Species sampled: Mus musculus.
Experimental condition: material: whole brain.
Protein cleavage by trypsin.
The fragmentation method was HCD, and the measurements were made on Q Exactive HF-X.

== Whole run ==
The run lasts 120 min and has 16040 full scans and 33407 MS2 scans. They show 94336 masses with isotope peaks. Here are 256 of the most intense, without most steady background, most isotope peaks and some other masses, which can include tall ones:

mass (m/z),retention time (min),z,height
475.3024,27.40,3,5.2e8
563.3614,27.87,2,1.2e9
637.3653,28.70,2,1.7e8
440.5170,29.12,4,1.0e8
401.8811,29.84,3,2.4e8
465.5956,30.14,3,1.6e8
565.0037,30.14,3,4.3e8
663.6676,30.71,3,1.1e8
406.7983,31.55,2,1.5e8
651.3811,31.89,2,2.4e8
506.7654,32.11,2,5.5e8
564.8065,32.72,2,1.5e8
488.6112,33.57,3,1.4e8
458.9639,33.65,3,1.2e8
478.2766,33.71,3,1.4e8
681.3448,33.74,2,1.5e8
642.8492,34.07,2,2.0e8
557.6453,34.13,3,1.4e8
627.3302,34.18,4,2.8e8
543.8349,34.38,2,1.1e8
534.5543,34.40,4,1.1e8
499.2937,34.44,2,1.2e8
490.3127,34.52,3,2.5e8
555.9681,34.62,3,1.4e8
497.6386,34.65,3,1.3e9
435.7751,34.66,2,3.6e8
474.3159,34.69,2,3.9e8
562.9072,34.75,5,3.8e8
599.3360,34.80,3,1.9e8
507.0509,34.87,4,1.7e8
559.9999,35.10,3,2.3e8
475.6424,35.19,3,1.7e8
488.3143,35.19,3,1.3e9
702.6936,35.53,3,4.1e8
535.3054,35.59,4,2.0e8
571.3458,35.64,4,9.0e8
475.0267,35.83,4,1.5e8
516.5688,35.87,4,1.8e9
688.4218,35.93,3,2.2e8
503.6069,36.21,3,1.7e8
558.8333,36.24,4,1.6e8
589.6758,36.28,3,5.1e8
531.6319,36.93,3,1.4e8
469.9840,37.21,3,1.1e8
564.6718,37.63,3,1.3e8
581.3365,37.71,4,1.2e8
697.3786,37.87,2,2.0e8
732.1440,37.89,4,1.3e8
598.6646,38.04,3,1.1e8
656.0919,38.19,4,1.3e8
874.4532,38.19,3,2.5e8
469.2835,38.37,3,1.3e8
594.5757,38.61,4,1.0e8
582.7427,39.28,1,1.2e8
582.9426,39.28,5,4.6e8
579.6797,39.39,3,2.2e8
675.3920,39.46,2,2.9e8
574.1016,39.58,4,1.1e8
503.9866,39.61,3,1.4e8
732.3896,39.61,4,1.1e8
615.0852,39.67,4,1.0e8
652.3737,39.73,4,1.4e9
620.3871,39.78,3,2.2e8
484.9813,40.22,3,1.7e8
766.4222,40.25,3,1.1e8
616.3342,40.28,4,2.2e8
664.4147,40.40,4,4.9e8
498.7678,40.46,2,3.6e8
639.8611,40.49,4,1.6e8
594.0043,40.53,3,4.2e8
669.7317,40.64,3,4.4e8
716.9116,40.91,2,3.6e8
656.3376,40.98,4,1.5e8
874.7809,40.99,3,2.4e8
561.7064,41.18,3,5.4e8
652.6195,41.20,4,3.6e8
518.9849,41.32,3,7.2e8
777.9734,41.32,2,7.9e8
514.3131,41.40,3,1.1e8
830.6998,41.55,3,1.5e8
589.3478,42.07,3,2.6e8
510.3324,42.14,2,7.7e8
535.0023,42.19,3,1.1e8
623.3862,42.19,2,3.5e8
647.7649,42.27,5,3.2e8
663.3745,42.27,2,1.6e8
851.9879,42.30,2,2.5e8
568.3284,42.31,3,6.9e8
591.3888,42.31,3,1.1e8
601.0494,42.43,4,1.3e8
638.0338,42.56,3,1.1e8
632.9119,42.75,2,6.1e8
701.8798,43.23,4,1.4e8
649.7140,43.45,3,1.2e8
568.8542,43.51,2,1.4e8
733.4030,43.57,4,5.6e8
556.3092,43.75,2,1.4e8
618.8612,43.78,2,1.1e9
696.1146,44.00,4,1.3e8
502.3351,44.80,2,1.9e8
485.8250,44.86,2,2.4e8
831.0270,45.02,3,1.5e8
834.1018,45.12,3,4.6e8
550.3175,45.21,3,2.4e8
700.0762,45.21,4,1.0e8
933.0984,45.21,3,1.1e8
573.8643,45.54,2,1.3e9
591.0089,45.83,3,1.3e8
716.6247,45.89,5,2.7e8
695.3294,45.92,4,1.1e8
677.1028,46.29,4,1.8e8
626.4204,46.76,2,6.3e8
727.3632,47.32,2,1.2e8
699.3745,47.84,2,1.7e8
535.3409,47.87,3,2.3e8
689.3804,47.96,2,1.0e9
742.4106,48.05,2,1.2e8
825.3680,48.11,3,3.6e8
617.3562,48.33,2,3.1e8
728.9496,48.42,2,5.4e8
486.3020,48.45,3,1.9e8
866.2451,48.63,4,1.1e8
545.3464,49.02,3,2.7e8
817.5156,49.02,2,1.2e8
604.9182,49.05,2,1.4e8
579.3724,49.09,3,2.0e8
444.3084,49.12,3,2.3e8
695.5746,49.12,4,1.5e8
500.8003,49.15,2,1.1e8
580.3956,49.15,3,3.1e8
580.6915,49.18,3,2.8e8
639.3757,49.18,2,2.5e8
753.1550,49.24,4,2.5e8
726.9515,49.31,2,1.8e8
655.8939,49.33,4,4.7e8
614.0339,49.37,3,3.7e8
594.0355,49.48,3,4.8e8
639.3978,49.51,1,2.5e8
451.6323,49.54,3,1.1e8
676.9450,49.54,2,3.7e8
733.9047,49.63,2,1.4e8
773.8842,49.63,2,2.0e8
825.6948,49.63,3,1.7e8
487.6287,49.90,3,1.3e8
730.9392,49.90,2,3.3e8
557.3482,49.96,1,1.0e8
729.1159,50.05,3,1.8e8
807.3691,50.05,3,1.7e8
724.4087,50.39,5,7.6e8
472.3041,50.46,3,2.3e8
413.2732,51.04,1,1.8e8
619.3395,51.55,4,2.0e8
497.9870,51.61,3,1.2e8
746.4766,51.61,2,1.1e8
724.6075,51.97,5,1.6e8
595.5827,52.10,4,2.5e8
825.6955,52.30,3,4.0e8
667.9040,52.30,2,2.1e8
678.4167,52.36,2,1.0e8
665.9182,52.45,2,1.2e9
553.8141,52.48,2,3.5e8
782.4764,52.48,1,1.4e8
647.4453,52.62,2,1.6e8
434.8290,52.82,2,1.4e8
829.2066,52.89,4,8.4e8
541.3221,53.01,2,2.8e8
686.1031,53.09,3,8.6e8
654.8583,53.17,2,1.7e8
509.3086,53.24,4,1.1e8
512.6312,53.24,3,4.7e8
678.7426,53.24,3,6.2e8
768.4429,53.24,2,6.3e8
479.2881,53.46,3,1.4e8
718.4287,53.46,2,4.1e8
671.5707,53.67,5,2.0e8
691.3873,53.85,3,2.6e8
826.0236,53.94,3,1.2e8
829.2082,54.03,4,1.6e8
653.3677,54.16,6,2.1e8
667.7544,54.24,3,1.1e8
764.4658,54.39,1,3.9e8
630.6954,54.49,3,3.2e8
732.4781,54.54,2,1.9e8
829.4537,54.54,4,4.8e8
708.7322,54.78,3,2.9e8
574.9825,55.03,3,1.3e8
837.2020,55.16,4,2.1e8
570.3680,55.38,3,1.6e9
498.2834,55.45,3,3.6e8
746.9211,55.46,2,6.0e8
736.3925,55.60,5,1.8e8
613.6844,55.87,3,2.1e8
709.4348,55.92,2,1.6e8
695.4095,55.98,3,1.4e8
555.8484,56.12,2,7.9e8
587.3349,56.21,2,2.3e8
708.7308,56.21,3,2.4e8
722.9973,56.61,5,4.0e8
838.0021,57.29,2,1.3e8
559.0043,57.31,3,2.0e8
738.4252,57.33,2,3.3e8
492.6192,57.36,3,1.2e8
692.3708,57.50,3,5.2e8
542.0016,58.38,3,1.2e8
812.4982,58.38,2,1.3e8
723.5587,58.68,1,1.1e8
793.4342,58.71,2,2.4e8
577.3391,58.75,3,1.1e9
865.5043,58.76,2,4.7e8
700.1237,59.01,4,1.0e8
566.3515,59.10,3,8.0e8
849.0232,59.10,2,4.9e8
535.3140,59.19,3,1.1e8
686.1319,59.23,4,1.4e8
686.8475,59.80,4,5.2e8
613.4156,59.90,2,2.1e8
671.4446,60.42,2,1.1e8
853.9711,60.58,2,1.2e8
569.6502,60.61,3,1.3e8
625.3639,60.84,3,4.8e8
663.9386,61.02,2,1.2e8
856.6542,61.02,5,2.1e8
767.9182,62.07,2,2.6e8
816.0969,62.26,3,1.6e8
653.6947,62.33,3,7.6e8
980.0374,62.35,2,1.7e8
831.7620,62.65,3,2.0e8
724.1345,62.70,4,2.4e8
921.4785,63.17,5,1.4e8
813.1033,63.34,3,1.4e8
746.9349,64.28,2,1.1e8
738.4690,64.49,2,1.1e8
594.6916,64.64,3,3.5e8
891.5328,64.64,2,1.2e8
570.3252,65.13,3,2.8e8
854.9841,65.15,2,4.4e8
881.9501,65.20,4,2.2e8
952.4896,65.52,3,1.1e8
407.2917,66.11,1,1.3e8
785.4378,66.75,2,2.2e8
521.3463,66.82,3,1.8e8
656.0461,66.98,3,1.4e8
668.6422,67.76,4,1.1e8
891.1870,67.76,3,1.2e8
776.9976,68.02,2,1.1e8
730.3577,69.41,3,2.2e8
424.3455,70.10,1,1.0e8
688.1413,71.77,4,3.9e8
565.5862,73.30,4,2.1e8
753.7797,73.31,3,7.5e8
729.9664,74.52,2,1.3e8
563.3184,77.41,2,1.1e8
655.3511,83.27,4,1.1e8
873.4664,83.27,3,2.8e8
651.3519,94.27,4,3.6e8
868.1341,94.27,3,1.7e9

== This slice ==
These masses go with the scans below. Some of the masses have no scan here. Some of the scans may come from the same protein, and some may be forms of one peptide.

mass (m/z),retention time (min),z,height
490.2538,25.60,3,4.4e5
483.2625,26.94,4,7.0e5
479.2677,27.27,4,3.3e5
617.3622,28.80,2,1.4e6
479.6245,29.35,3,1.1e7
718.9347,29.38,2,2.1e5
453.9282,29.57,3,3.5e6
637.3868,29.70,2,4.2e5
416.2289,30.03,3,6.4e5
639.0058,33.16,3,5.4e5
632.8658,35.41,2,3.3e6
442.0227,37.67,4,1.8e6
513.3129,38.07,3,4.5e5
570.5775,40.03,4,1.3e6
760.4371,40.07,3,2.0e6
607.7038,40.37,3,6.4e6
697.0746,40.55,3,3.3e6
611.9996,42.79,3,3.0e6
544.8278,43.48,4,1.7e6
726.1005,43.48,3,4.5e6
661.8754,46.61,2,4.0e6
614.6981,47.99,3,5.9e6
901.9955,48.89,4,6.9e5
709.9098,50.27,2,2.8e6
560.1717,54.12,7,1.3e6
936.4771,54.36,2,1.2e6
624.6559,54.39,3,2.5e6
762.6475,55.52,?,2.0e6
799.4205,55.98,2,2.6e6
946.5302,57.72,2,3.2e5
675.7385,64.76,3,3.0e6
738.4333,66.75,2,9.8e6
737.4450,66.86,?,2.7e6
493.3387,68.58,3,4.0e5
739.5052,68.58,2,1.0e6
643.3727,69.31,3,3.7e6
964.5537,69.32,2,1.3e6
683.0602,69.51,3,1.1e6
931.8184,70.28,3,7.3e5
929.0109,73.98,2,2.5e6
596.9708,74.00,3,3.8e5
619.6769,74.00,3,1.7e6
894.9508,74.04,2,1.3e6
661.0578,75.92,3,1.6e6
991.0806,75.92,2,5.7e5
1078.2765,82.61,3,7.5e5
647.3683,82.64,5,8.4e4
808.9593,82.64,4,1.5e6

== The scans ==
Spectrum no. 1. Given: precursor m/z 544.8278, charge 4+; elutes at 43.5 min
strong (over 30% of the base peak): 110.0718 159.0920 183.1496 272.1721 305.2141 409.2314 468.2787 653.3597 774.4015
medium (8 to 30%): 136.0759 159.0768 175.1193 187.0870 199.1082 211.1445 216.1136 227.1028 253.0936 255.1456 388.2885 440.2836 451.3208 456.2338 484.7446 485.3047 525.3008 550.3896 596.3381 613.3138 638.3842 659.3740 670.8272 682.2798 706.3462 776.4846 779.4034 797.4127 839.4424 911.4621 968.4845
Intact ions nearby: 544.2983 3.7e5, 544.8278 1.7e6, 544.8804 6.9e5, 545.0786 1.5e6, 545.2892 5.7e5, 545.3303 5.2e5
Sequences that fit:
#1 (+304.21)-YGISNEK(+304.21)PEVK(+304.21) (very strong)
Protein: RNA polymerase II-associated factor 1 homolog (Paf1, Q8K2T8)
Explained peaks: 451.3208: y1 +K(+304.21), 550.3896: y2 +V, 776.4846: y4 +PE, 468.2787: b1 +(+304.21)-Y, 525.3008: b2 +G, 638.3842: b3 +I, 440.2836: a1, 136.0759: imm Y, 305.2141: cleaved tag

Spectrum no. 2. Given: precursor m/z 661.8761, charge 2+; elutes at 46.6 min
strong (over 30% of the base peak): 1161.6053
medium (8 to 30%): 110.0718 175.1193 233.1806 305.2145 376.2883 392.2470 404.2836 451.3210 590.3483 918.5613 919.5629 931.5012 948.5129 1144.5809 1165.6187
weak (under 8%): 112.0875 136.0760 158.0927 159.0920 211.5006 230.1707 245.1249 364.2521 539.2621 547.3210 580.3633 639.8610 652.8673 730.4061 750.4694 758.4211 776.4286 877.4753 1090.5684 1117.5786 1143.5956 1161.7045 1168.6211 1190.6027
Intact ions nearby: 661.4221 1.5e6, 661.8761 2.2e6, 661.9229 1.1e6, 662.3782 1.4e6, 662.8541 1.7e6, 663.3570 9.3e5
Sequences that fit:
#1 (+304.21)-SPTWTALSR (very strong)
Protein: Sodium/potassium-transporting ATPase subunit alpha-2 (Atp1a2, Q6PIE5)
Explained peaks: 175.1193: y1 +R, 547.3210: y5, 931.5012: y8 +PTW, 392.2470: b1 +(+304.21)-S, 590.3483: b3 +PT, 776.4286: b4 +W, 877.4753: b5 +T, 948.5129: b6 +A, 158.0927: y1-NH3, 245.1249: y2-NH3, 758.4211: b4-H2O, 364.2521: a1, 652.8673: precursor-H2O++, 112.0875: imm R-NH3, 159.0920: imm W, 305.2145: cleaved tag

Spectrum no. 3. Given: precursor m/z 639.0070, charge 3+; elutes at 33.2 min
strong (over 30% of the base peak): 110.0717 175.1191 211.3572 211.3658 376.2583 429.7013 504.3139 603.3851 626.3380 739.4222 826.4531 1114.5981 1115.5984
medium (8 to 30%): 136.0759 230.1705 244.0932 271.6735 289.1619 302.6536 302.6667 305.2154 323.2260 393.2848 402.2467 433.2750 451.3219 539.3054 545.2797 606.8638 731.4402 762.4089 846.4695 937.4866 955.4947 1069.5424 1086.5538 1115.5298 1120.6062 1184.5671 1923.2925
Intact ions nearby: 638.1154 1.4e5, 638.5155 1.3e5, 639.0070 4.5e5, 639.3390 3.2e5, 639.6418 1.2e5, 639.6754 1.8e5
Sequences that fit:
#1 (+304.21)-AQVQDNESLSHLNR (very strong)
Protein: Golgin subfamily A member 2 (Golga2, Q921M4)
Explained peaks: 175.1191: y1 +R, 289.1619: y2 +N, 402.2467: y3 +L, 539.3054: y4 +H, 626.3380: y5 +S, 739.4222: y6 +L, 826.4531: y7 +S, 955.4947: y8 +E, 1069.5424: y9 +N, 1184.5671: y10 +D, 504.3139: b2 +(+304.21)-AQ, 603.3851: b3 +V, 731.4402: b4 +Q, 846.4695: b5 +D, 937.4866: y8-H2O, 244.0932: int QD, 110.0717: imm H, 305.2154: cleaved tag

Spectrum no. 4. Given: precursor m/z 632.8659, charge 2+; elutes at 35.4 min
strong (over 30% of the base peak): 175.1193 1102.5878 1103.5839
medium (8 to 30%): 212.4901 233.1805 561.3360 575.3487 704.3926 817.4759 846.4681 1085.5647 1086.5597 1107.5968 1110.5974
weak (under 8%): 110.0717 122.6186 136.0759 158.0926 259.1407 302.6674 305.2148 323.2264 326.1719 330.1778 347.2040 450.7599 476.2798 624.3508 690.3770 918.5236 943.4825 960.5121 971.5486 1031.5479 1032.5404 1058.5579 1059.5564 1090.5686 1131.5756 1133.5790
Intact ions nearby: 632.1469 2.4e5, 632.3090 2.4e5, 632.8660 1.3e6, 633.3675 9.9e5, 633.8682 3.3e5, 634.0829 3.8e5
Sequences that fit:
#1 (+304.21)-NGVELTATR (very strong)
Protein: Neuroplastin (Nptn, P97300)
Explained peaks: 175.1193: y1 +R, 347.2040: y3 +AT, 561.3360: y5 +LT, 690.3770: y6 +E, 846.4681: y8 +GV, 476.2798: b2 +(+304.21)-NG, 575.3487: b3 +V, 704.3926: b4 +E, 817.4759: b5 +L, 918.5236: b6 +T, 158.0926: y1-NH3, 259.1407: y2-NH3, 330.1778: y3-NH3, 971.5486: b7-H2O, 624.3508: precursor-NH3++, 305.2148: cleaved tag

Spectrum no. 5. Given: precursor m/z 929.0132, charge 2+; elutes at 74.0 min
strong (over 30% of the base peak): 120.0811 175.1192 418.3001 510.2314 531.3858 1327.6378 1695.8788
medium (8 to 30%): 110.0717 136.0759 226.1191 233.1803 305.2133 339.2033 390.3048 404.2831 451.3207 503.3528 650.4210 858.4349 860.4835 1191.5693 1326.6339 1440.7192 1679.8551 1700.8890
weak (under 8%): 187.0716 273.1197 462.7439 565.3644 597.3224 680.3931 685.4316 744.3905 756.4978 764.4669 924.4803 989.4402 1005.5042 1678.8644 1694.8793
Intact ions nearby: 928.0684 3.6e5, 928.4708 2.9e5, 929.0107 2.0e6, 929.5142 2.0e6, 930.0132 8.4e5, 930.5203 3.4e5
Sequences that fit:
#1 (+304.21)-LLPQLSYLDGYDR (strong)
Protein: Acidic leucine-rich nuclear phosphoprotein 32 family member B (Anp32b, Q9EST5)
Explained peaks: 175.1192: y1 +R, 510.2314: y4 +GYD, 1326.6339: y11, 418.3001: b1 +(+304.21)-L, 531.3858: b2 +L, 756.4978: b4 +PQ, 273.1197: y2-NH3, 390.3048: a1, 226.1191: int PQ, 339.2033: int LPQ, 136.0759: imm Y, 305.2133: cleaved tag

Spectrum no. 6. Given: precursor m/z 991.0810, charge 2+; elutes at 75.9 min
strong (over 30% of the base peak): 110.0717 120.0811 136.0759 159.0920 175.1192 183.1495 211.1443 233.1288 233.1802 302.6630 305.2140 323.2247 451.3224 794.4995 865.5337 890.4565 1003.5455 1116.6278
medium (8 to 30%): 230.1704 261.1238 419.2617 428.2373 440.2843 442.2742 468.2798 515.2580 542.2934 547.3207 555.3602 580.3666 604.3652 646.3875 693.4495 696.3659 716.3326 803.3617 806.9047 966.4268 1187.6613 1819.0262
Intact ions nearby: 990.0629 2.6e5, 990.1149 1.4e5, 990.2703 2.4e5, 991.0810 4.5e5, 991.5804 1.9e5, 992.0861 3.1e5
Sequences that fit:
#1 (+304.21)-NQVEDLLATLEK(+304.21) (very strong)
Protein: Nicastrin (Ncstn, P57716)
Explained peaks: 451.3224: y1 +K(+304.21), 580.3666: y2 +E, 693.4495: y3 +L, 794.4995: y4 +T, 865.5337: y5 +A, 419.2617: b1 +(+304.21)-N, 547.3207: b2 +Q, 646.3875: b3 +V, 890.4565: b5 +ED, 1003.5455: b6 +L, 1116.6278: b7 +L, 1187.6613: b8 +A, 305.2140: cleaved tag

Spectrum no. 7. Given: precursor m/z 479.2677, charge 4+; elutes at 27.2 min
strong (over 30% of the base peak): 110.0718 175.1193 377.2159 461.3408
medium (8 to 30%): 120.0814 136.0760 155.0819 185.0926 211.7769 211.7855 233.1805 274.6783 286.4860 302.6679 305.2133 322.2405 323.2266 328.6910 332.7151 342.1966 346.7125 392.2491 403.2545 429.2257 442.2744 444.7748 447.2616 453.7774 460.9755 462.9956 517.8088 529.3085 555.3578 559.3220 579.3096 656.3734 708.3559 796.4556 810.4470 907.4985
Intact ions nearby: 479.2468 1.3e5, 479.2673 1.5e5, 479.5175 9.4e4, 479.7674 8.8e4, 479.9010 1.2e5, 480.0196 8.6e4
Sequences that fit:
#1 (+304.21)-HIHITQATETTTTR (very strong)
Protein: Clathrin interactor 1 (Clint1, Q99KN9)
Explained peaks: 175.1193: y1 +R, 377.2159: y3 +TT, 579.3096: y5 +TT, 708.3559: y6 +E, 442.2744: b1 +(+304.21)-H, 555.3578: b2 +I, 346.7125: b3++ +H, 403.2545: b4++ +I, 453.7774: b5++ +T, 517.8088: b6++ +Q, 444.7748: b5-H2O++, 110.0718: imm H, 305.2133: cleaved tag

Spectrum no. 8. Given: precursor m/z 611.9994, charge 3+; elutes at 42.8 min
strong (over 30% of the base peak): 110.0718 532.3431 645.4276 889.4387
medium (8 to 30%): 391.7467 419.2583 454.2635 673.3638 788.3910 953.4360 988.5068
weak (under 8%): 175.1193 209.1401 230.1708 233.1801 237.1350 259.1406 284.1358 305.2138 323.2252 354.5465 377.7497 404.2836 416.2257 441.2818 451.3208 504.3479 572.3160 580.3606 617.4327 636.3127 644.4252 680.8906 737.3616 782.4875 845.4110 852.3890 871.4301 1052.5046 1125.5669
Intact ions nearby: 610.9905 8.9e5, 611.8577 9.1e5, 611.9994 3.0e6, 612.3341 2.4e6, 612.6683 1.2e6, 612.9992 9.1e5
Sequences that fit:
#1 (+304.21)-NLLHVTDTGVGM(+15.99)TR (very strong)
Protein: Endoplasmin (Hsp90b1, P08113)
Explained peaks: 175.1193: y1 +R, 636.3127: y6, 737.3616: y7 +T, 852.3890: y8 +D, 953.4360: y9 +T, 1052.5046: y10 +V, 419.2583: b1 +(+304.21)-N, 532.3431: b2 +L, 645.4276: b3 +L, 782.4875: b4 +H, 391.7467: b4++, 441.2818: b5++ +V, 259.1406: y2-NH3, 416.2257: y4-CH4SO, 572.3160: y6-CH4SO, 673.3638: y7-CH4SO, 788.3910: y8-CH4SO, 889.4387: y9-CH4SO, 988.5068: y10-CH4SO, 1125.5669: y11-CH4SO, 504.3479: a2, 617.4327: a3, 209.1401: int HV-CO, 237.1350: int HV, 110.0718: imm H, 305.2138: cleaved tag

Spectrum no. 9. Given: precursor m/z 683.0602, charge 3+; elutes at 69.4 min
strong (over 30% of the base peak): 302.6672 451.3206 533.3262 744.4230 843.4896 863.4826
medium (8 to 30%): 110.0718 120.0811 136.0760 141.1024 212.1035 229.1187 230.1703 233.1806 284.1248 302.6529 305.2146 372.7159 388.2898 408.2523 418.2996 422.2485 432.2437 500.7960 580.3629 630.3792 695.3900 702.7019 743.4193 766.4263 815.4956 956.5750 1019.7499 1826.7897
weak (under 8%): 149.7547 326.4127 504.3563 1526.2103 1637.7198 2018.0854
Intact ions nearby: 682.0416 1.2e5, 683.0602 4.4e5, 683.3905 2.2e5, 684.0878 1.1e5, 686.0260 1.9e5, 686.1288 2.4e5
Sequences that fit:
#1 (+304.21)-IDPNVLLDPADEK(+304.21) (very strong)
Protein: RNA polymerase II-associated factor 1 homolog (Paf1, Q8K2T8)
Explained peaks: 451.3206: y1 +K(+304.21), 580.3629: y2 +E, 695.3900: y3 +D, 766.4263: y4 +A, 863.4826: y5 +P, 432.2437: y5++, 418.2996: b1 +(+304.21)-I, 533.3262: b2 +D, 630.3792: b3 +P, 744.4230: b4 +N, 843.4896: b5 +V, 956.5750: b6 +L, 815.4956: a5, 212.1035: int PN, 229.1187: int LD, 284.1248: int DPA, 305.2146: cleaved tag

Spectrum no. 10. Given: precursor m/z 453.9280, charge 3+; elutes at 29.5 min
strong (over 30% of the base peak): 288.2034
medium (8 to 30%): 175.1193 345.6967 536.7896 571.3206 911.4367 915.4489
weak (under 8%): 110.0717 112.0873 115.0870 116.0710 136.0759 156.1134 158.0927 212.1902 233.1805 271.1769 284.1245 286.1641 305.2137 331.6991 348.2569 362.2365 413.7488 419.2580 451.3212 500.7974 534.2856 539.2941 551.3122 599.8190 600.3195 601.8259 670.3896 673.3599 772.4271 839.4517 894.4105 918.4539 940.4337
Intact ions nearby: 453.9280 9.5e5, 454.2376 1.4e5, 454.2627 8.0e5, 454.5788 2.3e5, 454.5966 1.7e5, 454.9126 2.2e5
Sequences that fit:
#1 (+304.21)-GGDRVPADLR (moderate)
#2 (+304.21)-GGDRVPADIR (very weak)
I/L variants: identical fragment masses.
Protein: Sodium/potassium-transporting ATPase subunit alpha-2 (Atp1a2, Q6PIE5) (or a close relative)
Explained peaks for the first candidate: 175.1193: y1 +R, 288.2034: y2 +L, 571.3206: y5 +PAD, 286.1641: y5++, 670.3896: y6 +V, 413.7488: y7++ +R, 362.2365: b1 +(+304.21)-G, 419.2580: b2 +G, 534.2856: b3 +D, 345.6967: b4++ +R, 536.7896: b8++, 158.0927: y1-NH3, 271.1769: y2-NH3, 673.3599: b4-NH3, 772.4271: b5-NH3, 284.1245: int PAD, 112.0873: imm R-NH3, 305.2137: cleaved tag

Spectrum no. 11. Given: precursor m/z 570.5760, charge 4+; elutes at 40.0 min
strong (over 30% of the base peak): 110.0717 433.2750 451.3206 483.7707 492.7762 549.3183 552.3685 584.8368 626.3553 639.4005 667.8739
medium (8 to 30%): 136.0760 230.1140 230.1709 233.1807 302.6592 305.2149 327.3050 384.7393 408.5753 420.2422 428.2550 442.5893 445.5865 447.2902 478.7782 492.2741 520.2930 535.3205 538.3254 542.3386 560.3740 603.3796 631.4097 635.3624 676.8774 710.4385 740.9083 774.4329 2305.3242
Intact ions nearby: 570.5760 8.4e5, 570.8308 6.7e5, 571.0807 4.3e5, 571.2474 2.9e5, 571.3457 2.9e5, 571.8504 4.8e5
Sequences that fit:
#1 (+304.21)-AALAHSEIATTQAASTK(+304.21) (very strong)
Protein: Plectin (Plec, Q9QXS1)
Explained peaks: 451.3206: y1 +K(+304.21), 552.3685: y2 +T, 639.4005: y3 +S, 710.4385: y4 +A, 447.2902: b2 +(+304.21)-AA, 560.3740: b3 +L, 631.4097: b4 +A, 384.7393: b5++ +H, 428.2550: b6++ +S, 492.7762: b7++ +E, 549.3183: b8++ +I, 584.8368: b9++ +A, 635.3624: b10++ +T, 483.7707: b7-H2O++, 626.3553: b10-H2O++, 676.8774: b11-H2O++, 740.9083: b12-H2O++, 230.1140: int TQ, 110.0717: imm H, 305.2149: cleaved tag

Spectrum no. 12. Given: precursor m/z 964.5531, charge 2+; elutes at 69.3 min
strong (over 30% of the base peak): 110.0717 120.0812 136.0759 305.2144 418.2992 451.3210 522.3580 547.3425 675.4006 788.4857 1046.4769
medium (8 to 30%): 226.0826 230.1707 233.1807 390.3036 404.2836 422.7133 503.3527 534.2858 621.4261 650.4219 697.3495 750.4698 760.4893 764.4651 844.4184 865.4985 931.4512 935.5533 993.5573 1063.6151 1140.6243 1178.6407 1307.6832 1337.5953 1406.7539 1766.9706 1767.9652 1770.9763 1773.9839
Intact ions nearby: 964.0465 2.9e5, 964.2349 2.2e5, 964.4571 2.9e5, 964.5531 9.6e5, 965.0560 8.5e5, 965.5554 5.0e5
Sequences that fit:
#1 (+304.21)-LEQLFQDEVAK(+304.21) (very strong)
Protein: Plectin (Plec, Q9QXS1)
Explained peaks: 451.3210: y1 +K(+304.21), 522.3580: y2 +A, 621.4261: y3 +V, 750.4698: y4 +E, 865.4985: y5 +D, 993.5573: y6 +Q, 1140.6243: y7 +F, 418.2992: b1 +(+304.21)-L, 547.3425: b2 +E, 675.4006: b3 +Q, 788.4857: b4 +L, 935.5533: b5 +F, 1063.6151: b6 +Q, 1178.6407: b7 +D, 1307.6832: b8 +E, 1406.7539: b9 +V, 390.3036: a1, 760.4893: a4, 120.0812: imm F, 305.2144: cleaved tag

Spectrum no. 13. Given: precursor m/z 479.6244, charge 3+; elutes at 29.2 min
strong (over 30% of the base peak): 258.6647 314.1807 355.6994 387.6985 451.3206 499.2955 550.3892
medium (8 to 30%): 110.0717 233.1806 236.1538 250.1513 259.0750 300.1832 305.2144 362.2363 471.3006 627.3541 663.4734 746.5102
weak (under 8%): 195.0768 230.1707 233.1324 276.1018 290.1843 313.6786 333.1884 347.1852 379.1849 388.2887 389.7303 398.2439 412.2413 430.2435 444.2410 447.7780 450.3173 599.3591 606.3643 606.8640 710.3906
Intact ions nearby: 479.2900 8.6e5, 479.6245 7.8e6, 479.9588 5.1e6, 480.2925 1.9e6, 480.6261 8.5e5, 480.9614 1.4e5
Sequences that fit:
#1 (+304.21)-GHQM(+15.99)LVK(+304.21) (very strong)
Protein: Calcium homeostasis endoplasmic reticulum protein (Cherp, Q8CGZ0)
Explained peaks: 451.3206: y1 +K(+304.21), 550.3892: y2 +V, 663.4734: y3 +L, 362.2363: b1 +(+304.21)-G, 499.2955: b2 +H, 250.1513: b2++, 627.3541: b3 +Q, 314.1807: b3++, 387.6985: b4++ +M(+15.99), 444.2410: b5++ +L, 746.5102: y4-CH4SO, 710.3906: b4-CH4SO, 379.1849: b4-NH3++, 471.3006: a2, 599.3591: a3, 276.1018: int QM(+15.99), 110.0717: imm H, 305.2144: cleaved tag

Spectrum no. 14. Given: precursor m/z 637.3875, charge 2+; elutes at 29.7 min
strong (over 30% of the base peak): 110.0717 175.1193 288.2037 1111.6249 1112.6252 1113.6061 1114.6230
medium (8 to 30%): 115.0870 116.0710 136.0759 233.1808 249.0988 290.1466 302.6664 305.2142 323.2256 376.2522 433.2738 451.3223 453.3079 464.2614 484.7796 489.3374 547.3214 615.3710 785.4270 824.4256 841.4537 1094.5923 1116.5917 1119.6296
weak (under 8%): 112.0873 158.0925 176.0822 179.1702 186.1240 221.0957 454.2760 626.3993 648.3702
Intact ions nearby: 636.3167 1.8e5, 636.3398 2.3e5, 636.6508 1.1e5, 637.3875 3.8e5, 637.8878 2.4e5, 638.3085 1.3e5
Sequences that fit:
#1 (+304.21)-ALHTTASLR (strong)
Protein: OX-2 membrane glycoprotein (Cd200, O54901)
Explained peaks: 175.1193: y1 +R, 288.2037: y2 +L, 547.3214: y5 +TAS, 648.3702: y6 +T, 785.4270: y7 +H, 376.2522: b1 +(+304.21)-A, 489.3374: b2 +L, 626.3993: b3 +H, 158.0925: y1-NH3, 484.7796: b7-H2O++, 110.0717: imm H, 112.0873: imm R-NH3, 305.2142: cleaved tag

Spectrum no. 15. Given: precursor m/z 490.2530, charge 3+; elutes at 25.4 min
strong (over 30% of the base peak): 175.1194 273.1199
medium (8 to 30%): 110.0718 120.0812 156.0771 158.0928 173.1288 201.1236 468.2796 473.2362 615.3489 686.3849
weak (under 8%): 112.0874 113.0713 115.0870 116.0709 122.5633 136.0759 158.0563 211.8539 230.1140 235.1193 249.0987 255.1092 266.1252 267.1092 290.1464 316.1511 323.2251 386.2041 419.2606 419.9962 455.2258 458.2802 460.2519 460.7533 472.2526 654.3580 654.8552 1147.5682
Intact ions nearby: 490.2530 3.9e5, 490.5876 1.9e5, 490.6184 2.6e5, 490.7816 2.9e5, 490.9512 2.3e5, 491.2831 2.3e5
Sequences that fit: no confident match

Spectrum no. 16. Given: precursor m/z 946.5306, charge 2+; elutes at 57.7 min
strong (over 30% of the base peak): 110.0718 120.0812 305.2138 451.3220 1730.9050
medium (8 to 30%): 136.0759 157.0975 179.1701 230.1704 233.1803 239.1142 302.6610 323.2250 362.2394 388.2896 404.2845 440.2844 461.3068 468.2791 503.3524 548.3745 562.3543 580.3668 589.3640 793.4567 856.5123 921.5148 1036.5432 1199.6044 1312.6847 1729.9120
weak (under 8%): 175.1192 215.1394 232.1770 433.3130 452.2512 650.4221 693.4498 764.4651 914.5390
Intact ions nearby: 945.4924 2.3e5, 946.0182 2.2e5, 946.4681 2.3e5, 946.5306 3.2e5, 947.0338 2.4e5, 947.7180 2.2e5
Sequences that fit:
#1 (+304.21)-GVQGFQDYIEK(+304.21) (very strong)
Protein: Constitutive coactivator of PPAR-gamma-like protein 1 (FAM120A, Q6A0A9)
Explained peaks: 451.3220: y1 +K(+304.21), 580.3668: y2 +E, 693.4498: y3 +I, 856.5123: y4 +Y, 362.2394: b1 +(+304.21)-G, 461.3068: b2 +V, 589.3640: b3 +Q, 793.4567: b5 +GF, 921.5148: b6 +Q, 1036.5432: b7 +D, 1199.6044: b8 +Y, 1312.6847: b9 +I, 562.3543: y2-H2O, 433.3130: a2, 120.0812: imm F, 136.0759: imm Y, 305.2138: cleaved tag

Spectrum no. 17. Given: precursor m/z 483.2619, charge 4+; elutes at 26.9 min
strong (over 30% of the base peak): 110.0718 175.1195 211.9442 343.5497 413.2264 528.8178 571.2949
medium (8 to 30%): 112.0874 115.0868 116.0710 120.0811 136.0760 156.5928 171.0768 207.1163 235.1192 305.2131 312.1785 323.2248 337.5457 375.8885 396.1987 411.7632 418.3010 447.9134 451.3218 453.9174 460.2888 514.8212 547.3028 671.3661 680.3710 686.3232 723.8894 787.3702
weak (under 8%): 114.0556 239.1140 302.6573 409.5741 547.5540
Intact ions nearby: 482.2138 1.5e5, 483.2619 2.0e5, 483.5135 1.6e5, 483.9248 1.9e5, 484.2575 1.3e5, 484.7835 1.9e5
Sequences that fit:
#1 (+304.21)-LTFRPHSTDSATHR (very strong)
Protein: RNA polymerase-associated protein LEO1 (Leo1, Q5XJE5)
Explained peaks: 175.1195: y1 +R, 312.1785: y2 +H, 156.5928: y2++, 413.2264: y3 +T, 207.1163: y3++, 571.2949: y5 +SA, 686.3232: y6 +D, 787.3702: y7 +T, 418.3010: b1 +(+304.21)-L, 411.7632: b4++ +TFR, 460.2888: b5++ +P, 528.8178: b6++ +H, 680.3710: b9++ +STD, 453.9174: b9+++, 723.8894: b10++ +S, 396.1987: y3-NH3, 671.3661: b9-H2O++, 235.1192: int PH, 239.1140: int TH, 110.0718: imm H, 112.0874: imm R-NH3, 120.0811: imm F, 305.2131: cleaved tag

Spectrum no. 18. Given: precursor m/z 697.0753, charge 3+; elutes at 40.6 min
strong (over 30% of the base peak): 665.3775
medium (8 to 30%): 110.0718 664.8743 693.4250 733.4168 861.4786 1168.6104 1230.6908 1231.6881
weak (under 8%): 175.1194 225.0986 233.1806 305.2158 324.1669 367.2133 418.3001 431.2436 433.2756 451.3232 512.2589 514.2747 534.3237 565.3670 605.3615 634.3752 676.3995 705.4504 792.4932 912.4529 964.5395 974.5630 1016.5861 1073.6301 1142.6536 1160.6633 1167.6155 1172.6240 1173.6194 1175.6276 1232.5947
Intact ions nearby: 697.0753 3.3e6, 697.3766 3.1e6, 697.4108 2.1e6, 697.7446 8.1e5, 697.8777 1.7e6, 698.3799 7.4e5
Sequences that fit:
#1 (+304.21)-QTAQQIVSHVQNK(+304.21) (very strong)
Protein: Constitutive coactivator of PPAR-gamma-like protein 1 (FAM120A, Q6A0A9)
Explained peaks: 451.3232: y1 +K(+304.21), 565.3670: y2 +N, 693.4250: y3 +Q, 792.4932: y4 +V, 1016.5861: y6 +SH, 433.2756: b1 +(+304.21)-Q, 534.3237: b2 +T, 605.3615: b3 +A, 733.4168: b4 +Q, 861.4786: b5 +Q, 974.5630: b6 +I, 1073.6301: b7 +V, 1160.6633: b8 +S, 676.3995: y3-NH3, 1142.6536: b8-H2O, 324.1669: int VSH, 110.0718: imm H, 305.2158: cleaved tag

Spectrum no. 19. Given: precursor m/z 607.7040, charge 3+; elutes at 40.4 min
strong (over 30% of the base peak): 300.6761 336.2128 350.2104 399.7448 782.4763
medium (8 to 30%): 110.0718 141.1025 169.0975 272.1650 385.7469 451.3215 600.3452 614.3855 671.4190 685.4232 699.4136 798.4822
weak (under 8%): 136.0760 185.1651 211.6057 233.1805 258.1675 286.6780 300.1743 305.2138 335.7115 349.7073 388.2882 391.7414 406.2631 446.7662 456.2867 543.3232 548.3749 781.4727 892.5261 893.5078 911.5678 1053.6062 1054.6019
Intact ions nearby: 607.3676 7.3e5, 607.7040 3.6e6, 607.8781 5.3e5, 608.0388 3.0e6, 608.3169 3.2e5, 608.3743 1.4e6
Sequences that fit:
#1 (+304.21)-THGVVIQPAYK(+304.21) (very strong)
Protein: OX-2 membrane glycoprotein (Cd200, O54901)
Explained peaks: 451.3215: y1 +K(+304.21), 614.3855: y2 +Y, 685.4232: y3 +A, 782.4763: y4 +P, 391.7414: y4++, 406.2631: b1 +(+304.21)-T, 543.3232: b2 +H, 272.1650: b2++, 600.3452: b3 +G, 300.6761: b3++, 699.4136: b4 +V, 350.2104: b4++, 798.4822: b5 +V, 399.7448: b5++, 911.5678: b6 +I, 456.2867: b6++, 893.5078: y5-NH3, 671.4190: a4, 141.1025: int PA-CO, 169.0975: int PA, 110.0718: imm H, 136.0760: imm Y, 305.2138: cleaved tag

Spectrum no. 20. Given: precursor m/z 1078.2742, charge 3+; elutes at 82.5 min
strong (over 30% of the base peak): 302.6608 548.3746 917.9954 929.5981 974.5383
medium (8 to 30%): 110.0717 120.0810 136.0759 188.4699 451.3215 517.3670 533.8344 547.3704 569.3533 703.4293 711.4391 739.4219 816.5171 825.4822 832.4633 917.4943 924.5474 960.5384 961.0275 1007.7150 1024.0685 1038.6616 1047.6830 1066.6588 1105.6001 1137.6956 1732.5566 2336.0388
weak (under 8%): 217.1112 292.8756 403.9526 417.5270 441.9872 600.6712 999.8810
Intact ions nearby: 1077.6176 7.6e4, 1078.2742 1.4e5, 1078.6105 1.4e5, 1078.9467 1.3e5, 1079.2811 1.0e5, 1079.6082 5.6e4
Sequences that fit:
#1 (+304.21)-LVEGILHAPDAGWGNLVYVVNYPK(+304.21) (very strong)
Protein: TAR DNA-binding protein 43 (Tardbp, Q921F2)
Explained peaks: 451.3215: y1 +K(+304.21), 548.3746: y2 +P, 711.4391: y3 +Y, 825.4822: y4 +N, 924.5474: y5 +V, 517.3670: b2 +(+304.21)-LV, 703.4293: b4 +EG, 816.5171: b5 +I, 929.5981: b6 +L, 1066.6588: b7 +H, 533.8344: b7++, 1137.6956: b8 +A, 569.3533: b8++, 739.4219: b12++, 832.4633: b13++ +W, 917.9954: b15++ +GN, 974.5383: b16++ +L, 1024.0685: b17++ +V, 1105.6001: b18++ +Y, 1038.6616: a7, 110.0717: imm H, 136.0759: imm Y

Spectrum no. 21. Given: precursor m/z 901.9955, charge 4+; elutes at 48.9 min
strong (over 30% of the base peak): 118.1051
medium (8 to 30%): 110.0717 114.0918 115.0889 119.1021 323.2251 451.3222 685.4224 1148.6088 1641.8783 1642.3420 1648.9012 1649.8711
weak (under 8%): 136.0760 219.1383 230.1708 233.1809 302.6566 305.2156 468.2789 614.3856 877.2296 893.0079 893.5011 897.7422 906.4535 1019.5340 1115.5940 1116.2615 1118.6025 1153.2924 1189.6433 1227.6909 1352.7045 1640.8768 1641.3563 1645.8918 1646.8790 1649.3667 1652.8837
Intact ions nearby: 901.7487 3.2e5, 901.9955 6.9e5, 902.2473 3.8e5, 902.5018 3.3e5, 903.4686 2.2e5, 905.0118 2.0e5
Sequences that fit:
#1 (+304.21)-EAAENSLVAYK(+304.21)AASDIAMTELPPTHPIR at M+1 (weak)
Protein: 14-3-3 protein epsilon (Ywhae, P62259), if the peptide is right
Explained peaks: 906.4535: b6, 1019.5340: b7 +L, 1118.6025: b8 +V, 1189.6433: b9 +A, 1352.7045: b10 +Y, 893.0079: b11++ +K(+304.21), 1649.8711: b26-H2O++, 110.0717: imm H, 136.0760: imm Y, 305.2156: cleaved tag

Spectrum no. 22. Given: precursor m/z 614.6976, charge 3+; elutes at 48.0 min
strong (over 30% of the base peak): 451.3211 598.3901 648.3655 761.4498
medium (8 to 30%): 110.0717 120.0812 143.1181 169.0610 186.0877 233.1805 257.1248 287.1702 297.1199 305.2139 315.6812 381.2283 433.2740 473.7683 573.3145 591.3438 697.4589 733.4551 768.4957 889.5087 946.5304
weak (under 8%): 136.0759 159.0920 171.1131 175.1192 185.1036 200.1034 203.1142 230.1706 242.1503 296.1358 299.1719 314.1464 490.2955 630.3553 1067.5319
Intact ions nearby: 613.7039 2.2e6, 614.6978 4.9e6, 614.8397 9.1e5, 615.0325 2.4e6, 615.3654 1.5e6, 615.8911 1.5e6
Sequences that fit:
#1 (+304.21)-QGTGLQGQAVFK(+304.21) (very strong)
Protein: RNA polymerase-associated protein LEO1 (Leo1, Q5XJE5)
Explained peaks: 451.3211: y1 +K(+304.21), 598.3901: y2 +F, 697.4589: y3 +V, 768.4957: y4 +A, 433.2740: b1 +(+304.21)-Q, 490.2955: b2 +G, 591.3438: b3 +T, 648.3655: b4 +G, 761.4498: b5 +L, 889.5087: b6 +Q, 946.5304: b7 +G, 630.3553: b4-H2O, 733.4551: a5, 143.1181: int GL-CO, 171.1131: int GL, 186.0877: int QG, 200.1034: int QA, 242.1503: int LQ, 257.1248: int GQA, 299.1719: int GLQ, 314.1464: int QGQ, 120.0812: imm F, 305.2139: cleaved tag

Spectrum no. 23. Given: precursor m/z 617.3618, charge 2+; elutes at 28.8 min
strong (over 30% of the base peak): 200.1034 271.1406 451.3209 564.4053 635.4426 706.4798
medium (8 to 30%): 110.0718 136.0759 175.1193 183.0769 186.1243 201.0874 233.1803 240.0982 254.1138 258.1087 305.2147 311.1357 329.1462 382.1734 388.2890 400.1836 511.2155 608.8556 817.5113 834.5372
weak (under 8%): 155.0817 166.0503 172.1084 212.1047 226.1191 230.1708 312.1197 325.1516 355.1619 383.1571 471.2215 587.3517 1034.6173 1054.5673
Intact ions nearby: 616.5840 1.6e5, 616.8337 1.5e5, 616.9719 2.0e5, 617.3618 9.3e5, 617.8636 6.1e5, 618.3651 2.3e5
Sequences that fit:
#1 AQAEQAALK(+304.21) (very strong)
Protein: Plectin (Plec, Q9QXS1)
Explained peaks: 451.3209: y1 +K(+304.21), 564.4053: y2 +L, 635.4426: y3 +A, 706.4798: y4 +A, 834.5372: y5 +Q, 1034.6173: y7 +AE, 200.1034: b2 +AQ, 271.1406: b3 +A, 400.1836: b4 +E, 817.5113: y5-NH3, 183.0769: b2-NH3, 254.1138: b3-NH3, 382.1734: b4-H2O, 383.1571: b4-NH3, 511.2155: b5-NH3, 172.1084: a2, 201.0874: int AE, 240.0982: int EQ-H2O, 258.1087: int EQ, 311.1357: int QAE-H2O, 329.1462: int QAE, 305.2147: cleaved tag

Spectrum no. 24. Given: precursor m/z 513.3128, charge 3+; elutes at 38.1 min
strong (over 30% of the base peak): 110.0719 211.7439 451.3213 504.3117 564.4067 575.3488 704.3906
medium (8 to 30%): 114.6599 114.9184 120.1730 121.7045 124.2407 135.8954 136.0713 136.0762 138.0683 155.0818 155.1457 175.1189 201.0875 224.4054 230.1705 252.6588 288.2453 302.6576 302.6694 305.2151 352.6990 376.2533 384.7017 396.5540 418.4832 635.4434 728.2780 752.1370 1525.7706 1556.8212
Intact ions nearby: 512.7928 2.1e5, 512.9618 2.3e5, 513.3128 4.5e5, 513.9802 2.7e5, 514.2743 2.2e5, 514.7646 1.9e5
Relative to scan 23, the neutral mass is about 304.21 Da heavier. Recurring here: that scan's y1, y2 and y3. Shifted by that mass: that scan's b2 to 504.3117, b3 to 575.3488, b4 to 704.3906.
Sequences that fit:
#1 (+304.21)-AQAEQAALK(+304.21) (very strong)
Protein: Plectin (Plec, Q9QXS1)
Explained peaks: 451.3213: y1 +K(+304.21), 564.4067: y2 +L, 635.4434: y3 +A, 376.2533: b1 +(+304.21)-A, 504.3117: b2 +Q, 575.3488: b3 +A, 704.3906: b4 +E, 305.2151: cleaved tag

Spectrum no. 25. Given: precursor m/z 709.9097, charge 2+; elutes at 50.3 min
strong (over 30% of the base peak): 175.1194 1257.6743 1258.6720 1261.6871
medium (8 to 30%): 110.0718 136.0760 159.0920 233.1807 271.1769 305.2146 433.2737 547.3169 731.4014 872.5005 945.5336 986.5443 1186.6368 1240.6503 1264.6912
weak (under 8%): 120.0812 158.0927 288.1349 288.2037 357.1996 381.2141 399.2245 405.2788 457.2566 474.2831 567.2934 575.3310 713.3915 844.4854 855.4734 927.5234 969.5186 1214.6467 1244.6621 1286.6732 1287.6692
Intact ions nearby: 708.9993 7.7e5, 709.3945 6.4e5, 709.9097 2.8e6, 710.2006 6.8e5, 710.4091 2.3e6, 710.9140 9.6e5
Sequences that fit:
#1 (+304.21)-QNPSITWIR (very strong)
Protein: Neuroplastin (Nptn, P97300)
Explained peaks: 175.1194: y1 +R, 288.2037: y2 +I, 474.2831: y3 +W, 575.3310: y4 +T, 872.5005: y7 +PSI, 986.5443: y8 +N, 433.2737: b1 +(+304.21)-Q, 547.3169: b2 +N, 731.4014: b4 +PS, 844.4854: b5 +I, 945.5336: b6 +T, 158.0927: y1-NH3, 271.1769: y2-NH3, 457.2566: y3-NH3, 855.4734: y7-NH3, 969.5186: y8-NH3, 713.3915: b4-H2O, 927.5234: b6-H2O, 405.2788: a1, 288.1349: int TW, 399.2245: int PSIT, 159.0920: imm W, 305.2146: cleaved tag

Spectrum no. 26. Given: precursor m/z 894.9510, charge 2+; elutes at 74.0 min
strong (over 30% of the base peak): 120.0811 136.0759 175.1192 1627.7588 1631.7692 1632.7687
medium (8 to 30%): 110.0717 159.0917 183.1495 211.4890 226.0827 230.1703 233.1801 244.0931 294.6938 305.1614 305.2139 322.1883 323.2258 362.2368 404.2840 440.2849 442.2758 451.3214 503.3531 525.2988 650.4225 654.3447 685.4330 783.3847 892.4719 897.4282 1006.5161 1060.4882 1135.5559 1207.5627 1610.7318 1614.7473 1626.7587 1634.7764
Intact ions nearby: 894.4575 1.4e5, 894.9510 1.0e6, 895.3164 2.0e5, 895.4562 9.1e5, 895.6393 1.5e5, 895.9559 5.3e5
Sequences that fit:
#1 (+304.21)-GYEENYFFIFR (very strong)
Protein: RNA polymerase II-associated factor 1 homolog (Paf1, Q8K2T8)
Explained peaks: 175.1192: y1 +R, 322.1883: y2 +F, 892.4719: y6, 1006.5161: y7 +N, 1135.5559: y8 +E, 362.2368: b1 +(+304.21)-G, 525.2988: b2 +Y, 654.3447: b3 +E, 783.3847: b4 +E, 897.4282: b5 +N, 1060.4882: b6 +Y, 1207.5627: b7 +F, 305.1614: y2-NH3, 226.0827: int EN-H2O, 244.0931: int EN, 120.0811: imm F, 136.0759: imm Y, 305.2139: cleaved tag

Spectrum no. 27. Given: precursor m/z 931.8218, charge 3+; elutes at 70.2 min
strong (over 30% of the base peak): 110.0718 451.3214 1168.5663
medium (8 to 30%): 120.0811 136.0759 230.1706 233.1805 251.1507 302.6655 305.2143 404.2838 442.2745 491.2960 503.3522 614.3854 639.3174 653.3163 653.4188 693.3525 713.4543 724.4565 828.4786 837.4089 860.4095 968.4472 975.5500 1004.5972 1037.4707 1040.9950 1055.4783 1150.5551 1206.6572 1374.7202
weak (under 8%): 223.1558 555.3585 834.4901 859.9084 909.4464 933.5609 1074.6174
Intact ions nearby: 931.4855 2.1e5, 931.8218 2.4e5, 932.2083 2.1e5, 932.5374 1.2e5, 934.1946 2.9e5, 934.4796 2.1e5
Sequences that fit:
#1 (+304.21)-WSDGSMSLHLGNEVFDVYK(+304.21) at M+1 (very strong)
Protein: RNA polymerase-associated protein LEO1 (Leo1, Q5XJE5)
Explained peaks: 451.3214: y1 +K(+304.21), 614.3854: y2 +Y, 713.4543: y3 +V, 828.4786: y4 +D, 975.5500: y5 +F, 1074.6174: y6 +V, 1374.7202: y9 +GNE, 491.2960: b1 +(+304.21)-W, 693.3525: b3 +SD, 837.4089: b5 +GS, 968.4472: b6 +M, 1055.4783: b7 +S, 1168.5663: b8 +L, 653.3163: b9++ +H, 859.9084: b13++, 909.4464: b14++ +V, 1037.4707: b7-H2O, 1150.5551: b8-H2O, 223.1558: int LH-CO, 251.1507: int LH, 110.0718: imm H, 120.0811: imm F, 136.0759: imm Y, 305.2143: cleaved tag, 860.4095: b13++ 13C

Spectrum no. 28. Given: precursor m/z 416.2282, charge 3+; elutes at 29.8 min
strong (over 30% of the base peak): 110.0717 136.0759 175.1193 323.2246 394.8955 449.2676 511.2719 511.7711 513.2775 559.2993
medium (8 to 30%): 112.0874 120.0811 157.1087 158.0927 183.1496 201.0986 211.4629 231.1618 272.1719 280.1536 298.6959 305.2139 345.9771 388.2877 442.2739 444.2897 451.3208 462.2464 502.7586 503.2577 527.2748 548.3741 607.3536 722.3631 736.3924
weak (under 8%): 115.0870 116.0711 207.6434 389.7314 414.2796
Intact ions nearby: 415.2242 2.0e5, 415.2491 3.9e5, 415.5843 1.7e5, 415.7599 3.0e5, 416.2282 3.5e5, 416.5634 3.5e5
Sequences that fit:
#1 (+304.21)-RYPGFM(+15.99)R (strong)
Protein: Serrate RNA effector molecule homolog (Srrt, Q99MR6)
Explained peaks: 175.1193: y1 +R, 231.1618: b1++ +(+304.21)-R, 389.7314: b4++ +YPG, 157.1087: y1-H2O, 158.0927: y1-NH3, 462.2464: y4-CH4SO, 559.2993: y5-CH4SO, 722.3631: y6-CH4SO, 607.3536: b2-NH3, 394.8955: precursor-CH4SO+++, 112.0874: imm R-NH3, 120.0811: imm F, 136.0759: imm Y, 305.2139: cleaved tag

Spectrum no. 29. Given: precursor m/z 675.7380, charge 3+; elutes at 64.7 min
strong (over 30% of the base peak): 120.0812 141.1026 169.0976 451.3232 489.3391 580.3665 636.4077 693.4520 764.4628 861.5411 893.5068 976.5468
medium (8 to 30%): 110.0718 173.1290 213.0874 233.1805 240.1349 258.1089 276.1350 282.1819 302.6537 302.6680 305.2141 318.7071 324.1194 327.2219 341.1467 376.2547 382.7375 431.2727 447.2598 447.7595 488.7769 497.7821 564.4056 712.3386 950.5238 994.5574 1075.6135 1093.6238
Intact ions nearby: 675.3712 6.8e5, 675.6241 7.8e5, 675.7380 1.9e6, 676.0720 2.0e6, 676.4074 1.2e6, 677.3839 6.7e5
Sequences that fit:
#1 (+304.21)-ALFQETVAPAIEK(+304.21) (very strong)
Protein: Large ribosomal subunit protein mL41 (Mrpl41, Q9CQN7)
Explained peaks: 451.3232: y1 +K(+304.21), 580.3665: y2 +E, 693.4520: y3 +I, 861.5411: y5 +PA, 431.2727: y5++, 376.2547: b1 +(+304.21)-A, 489.3391: b2 +L, 636.4077: b3 +F, 764.4628: b4 +Q, 893.5068: b5 +E, 994.5574: b6 +T, 1093.6238: b7 +V, 976.5468: b6-H2O, 1075.6135: b7-H2O, 141.1026: int AP-CO, 169.0976: int AP, 240.1349: int APA, 258.1089: int QE, 276.1350: int FQ, 282.1819: int PAI, 120.0812: imm F, 305.2141: cleaved tag

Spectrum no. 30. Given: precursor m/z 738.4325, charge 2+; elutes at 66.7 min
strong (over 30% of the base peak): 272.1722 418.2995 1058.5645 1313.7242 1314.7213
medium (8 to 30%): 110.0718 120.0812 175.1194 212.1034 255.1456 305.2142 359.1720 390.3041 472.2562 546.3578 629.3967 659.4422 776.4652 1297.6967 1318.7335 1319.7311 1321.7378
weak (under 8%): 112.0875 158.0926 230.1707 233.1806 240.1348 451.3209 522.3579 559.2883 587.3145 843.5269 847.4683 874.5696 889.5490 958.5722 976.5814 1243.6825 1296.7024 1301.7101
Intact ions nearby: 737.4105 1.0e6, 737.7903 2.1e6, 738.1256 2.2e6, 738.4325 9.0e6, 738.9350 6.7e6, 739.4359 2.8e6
Sequences that fit:
#1 (+304.21)-LPNFLSVEPR (very strong)
Protein: RNA polymerase-associated protein LEO1 (Leo1, Q5XJE5)
Explained peaks: 175.1194: y1 +R, 272.1722: y2 +P, 587.3145: y5 +SVE, 847.4683: y7 +FL, 1058.5645: y9 +PN, 418.2995: b1 +(+304.21)-L, 629.3967: b3 +PN, 776.4652: b4 +F, 889.5490: b5 +L, 976.5814: b6 +S, 158.0926: y1-NH3, 255.1456: y2-NH3, 472.2562: y8-H2O++, 958.5722: b6-H2O, 390.3041: a1, 212.1034: int PN, 359.1720: int PNF, 559.2883: int PNFLS, 112.0875: imm R-NH3, 120.0812: imm F, 305.2142: cleaved tag

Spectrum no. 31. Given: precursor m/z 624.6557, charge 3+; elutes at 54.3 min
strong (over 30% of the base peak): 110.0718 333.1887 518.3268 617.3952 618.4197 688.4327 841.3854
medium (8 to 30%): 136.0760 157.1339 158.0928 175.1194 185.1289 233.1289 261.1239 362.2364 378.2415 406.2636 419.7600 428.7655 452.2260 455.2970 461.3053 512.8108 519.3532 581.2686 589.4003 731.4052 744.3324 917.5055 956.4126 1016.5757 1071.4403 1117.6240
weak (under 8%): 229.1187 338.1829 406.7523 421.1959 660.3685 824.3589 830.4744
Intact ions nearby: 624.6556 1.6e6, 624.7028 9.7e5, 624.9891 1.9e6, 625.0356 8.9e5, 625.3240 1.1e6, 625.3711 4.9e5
Sequences that fit:
#1 (+304.21)-GVGVALDDPYENYR (very strong)
Protein: Calcium homeostasis endoplasmic reticulum protein (Cherp, Q8CGZ0)
Explained peaks: 175.1194: y1 +R, 338.1829: y2 +Y, 452.2260: y3 +N, 581.2686: y4 +E, 744.3324: y5 +Y, 841.3854: y6 +P, 421.1959: y6++, 956.4126: y7 +D, 1071.4403: y8 +D, 362.2364: b1 +(+304.21)-G, 461.3053: b2 +V, 518.3268: b3 +G, 617.3952: b4 +V, 688.4327: b5 +A, 158.0928: y1-NH3, 824.3589: y6-NH3, 589.4003: a4, 157.1339: int AL-CO, 185.1289: int AL, 229.1187: int LD, 233.1289: int PY-CO, 261.1239: int PY, 136.0760: imm Y
Further peaks fit a co-eluting peptide: (+304.21)-TLVHTVSVAVIDGTR (3+, m/z 624.70): 333.1887: y3, 618.4197: b3, 660.3685: y6, 731.4052: y7, 830.4744: y8, 917.5055: y9, 1016.5757: y10, 1117.6240: y11

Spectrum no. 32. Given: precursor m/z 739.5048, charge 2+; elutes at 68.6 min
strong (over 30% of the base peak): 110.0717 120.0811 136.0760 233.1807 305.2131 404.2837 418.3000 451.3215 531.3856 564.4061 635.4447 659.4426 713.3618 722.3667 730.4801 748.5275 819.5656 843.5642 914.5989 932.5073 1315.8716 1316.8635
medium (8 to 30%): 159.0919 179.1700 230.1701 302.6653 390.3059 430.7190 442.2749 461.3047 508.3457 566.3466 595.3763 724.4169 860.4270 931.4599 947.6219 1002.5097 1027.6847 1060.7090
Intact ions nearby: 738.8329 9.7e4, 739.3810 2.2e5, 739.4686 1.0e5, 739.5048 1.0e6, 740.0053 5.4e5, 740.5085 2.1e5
Sequences that fit:
#1 (+304.21)-LIQALALK(+304.21) (very strong)
Protein: Leucine-rich PPR motif-containing protein, mitochondrial (Lrpprc, Q6PB66)
Explained peaks: 451.3215: y1 +K(+304.21), 564.4061: y2 +L, 635.4447: y3 +A, 748.5275: y4 +L, 819.5656: y5 +A, 947.6219: y6 +Q, 1060.7090: y7 +I, 418.3000: b1 +(+304.21)-L, 531.3856: b2 +I, 659.4426: b3 +Q, 730.4801: b4 +A, 843.5642: b5 +L, 914.5989: b6 +A, 1027.6847: b7 +L, 390.3059: a1, 305.2131: cleaved tag

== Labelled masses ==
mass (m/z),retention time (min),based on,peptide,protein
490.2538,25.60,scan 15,unlabelled,-
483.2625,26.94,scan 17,(+304.21)-LTFRPHSTDSATHR,Leo1
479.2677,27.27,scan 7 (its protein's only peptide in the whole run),(+304.21)-HIHITQATETTTTR,Clint1 (rests on one peptide)
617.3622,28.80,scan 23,AQAEQAALK(+304.21),Plec
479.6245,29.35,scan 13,(+304.21)-GHQM(+15.99)LVK(+304.21),Cherp
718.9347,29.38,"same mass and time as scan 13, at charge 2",(+304.21)-GHQM(+15.99)LVK(+304.21),Cherp
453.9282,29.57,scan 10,(+304.21)-GGDRVPADLR (I or L uncertain),Atp1a2 (or a close relative)
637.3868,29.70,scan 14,(+304.21)-ALHTTASLR,Cd200
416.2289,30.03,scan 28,(+304.21)-RYPGFM(+15.99)R,Srrt
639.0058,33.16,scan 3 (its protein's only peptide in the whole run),(+304.21)-AQVQDNESLSHLNR,Golga2 (rests on one peptide)
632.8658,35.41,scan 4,(+304.21)-NGVELTATR,Nptn
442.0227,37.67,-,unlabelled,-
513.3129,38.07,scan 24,(+304.21)-AQAEQAALK(+304.21),Plec
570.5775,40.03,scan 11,(+304.21)-AALAHSEIATTQAASTK(+304.21),Plec
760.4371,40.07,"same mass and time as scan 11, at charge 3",(+304.21)-AALAHSEIATTQAASTK(+304.21),Plec
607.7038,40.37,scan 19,(+304.21)-THGVVIQPAYK(+304.21),Cd200
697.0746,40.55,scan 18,(+304.21)-QTAQQIVSHVQNK(+304.21),FAM120A
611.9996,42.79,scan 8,(+304.21)-NLLHVTDTGVGM(+15.99)TR,Hsp90b1
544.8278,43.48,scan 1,(+304.21)-YGISNEK(+304.21)PEVK(+304.21),Paf1
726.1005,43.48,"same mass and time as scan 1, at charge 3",(+304.21)-YGISNEK(+304.21)PEVK(+304.21),Paf1
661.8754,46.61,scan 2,(+304.21)-SPTWTALSR,Atp1a2
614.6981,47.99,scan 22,(+304.21)-QGTGLQGQAVFK(+304.21),Leo1
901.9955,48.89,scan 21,(+304.21)-EAAENSLVAYK(+304.21)AASDIAMTELPPTHPIR at M+1 (uncertain),"Ywhae, if the peptide is right"
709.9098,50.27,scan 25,(+304.21)-QNPSITWIR,Nptn
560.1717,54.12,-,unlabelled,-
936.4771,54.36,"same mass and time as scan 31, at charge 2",(+304.21)-GVGVALDDPYENYR,Cherp
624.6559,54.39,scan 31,(+304.21)-GVGVALDDPYENYR,Cherp
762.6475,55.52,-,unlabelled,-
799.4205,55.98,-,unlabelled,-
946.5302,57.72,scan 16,(+304.21)-GVQGFQDYIEK(+304.21),FAM120A
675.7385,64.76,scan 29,(+304.21)-ALFQETVAPAIEK(+304.21),Mrpl41
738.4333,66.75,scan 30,(+304.21)-LPNFLSVEPR,Leo1
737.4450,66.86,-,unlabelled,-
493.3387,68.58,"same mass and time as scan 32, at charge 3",(+304.21)-LIQALALK(+304.21),Lrpprc
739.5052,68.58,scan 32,(+304.21)-LIQALALK(+304.21),Lrpprc
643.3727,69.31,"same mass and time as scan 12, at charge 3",(+304.21)-LEQLFQDEVAK(+304.21),Plec
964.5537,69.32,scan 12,(+304.21)-LEQLFQDEVAK(+304.21),Plec
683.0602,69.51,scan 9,(+304.21)-IDPNVLLDPADEK(+304.21),Paf1
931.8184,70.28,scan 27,(+304.21)-WSDGSMSLHLGNEVFDVYK(+304.21) at M+1,Leo1
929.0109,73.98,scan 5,(+304.21)-LLPQLSYLDGYDR,Anp32b
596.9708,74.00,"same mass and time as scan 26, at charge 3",(+304.21)-GYEENYFFIFR,Paf1
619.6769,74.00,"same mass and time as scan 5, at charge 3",(+304.21)-LLPQLSYLDGYDR,Anp32b
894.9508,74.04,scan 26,(+304.21)-GYEENYFFIFR,Paf1
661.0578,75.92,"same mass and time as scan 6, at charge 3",(+304.21)-NQVEDLLATLEK(+304.21),Ncstn
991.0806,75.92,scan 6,(+304.21)-NQVEDLLATLEK(+304.21),Ncstn
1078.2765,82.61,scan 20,(+304.21)-LVEGILHAPDAGWGNLVYVVNYPK(+304.21),Tardbp
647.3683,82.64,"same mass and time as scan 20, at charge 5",(+304.21)-LVEGILHAPDAGWGNLVYVVNYPK(+304.21),Tardbp
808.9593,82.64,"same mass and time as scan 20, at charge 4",(+304.21)-LVEGILHAPDAGWGNLVYVVNYPK(+304.21),Tardbp

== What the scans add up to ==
- Scans 1, 9 and 26: 3 peptides of RNA polymerase II-associated factor 1 homolog (Paf1, Q8K2T8). These scans cover residues 94-106, 144-154 and 306-316 of its 535 residues.
- Scans 2 and 10: 2 peptides of Sodium/potassium-transporting ATPase subunit alpha-2 (Atp1a2, Q6PIE5). These scans cover residues 193-202 and 413-421 of its 1020 residues. 1 of the peptides could also come from a close relative.
- Scans 4 and 25: 2 peptides of Neuroplastin (Nptn, P97300). These scans cover residues 129-137 and 186-194 of its 397 residues.
- Scans 11, 12, 23 and 24: 3 peptides of Plectin (Plec, Q9QXS1). These scans cover residues 2295-2303, 2661-2671 and 2752-2768 of its 4691 residues.
- Scans 13 and 31: 2 peptides of Calcium homeostasis endoplasmic reticulum protein (Cherp, Q8CGZ0). These scans cover residues 854-860 and 894-907 of its 936 residues.
- Scans 14 and 19: 2 peptides of OX-2 membrane glycoprotein (Cd200, O54901). These scans cover residues 42-50 and 81-91 of its 278 residues.
- Scans 16 and 18: 2 peptides of Constitutive coactivator of PPAR-gamma-like protein 1 (FAM120A, Q6A0A9). These scans cover residues 2-12 and 117-129 of its 1112 residues.
- Scans 17, 22, 27 and 30: 4 peptides of RNA polymerase-associated protein LEO1 (Leo1, Q5XJE5). These scans cover residues 379-388, 444-462, 476-487 and 490-503 of its 667 residues.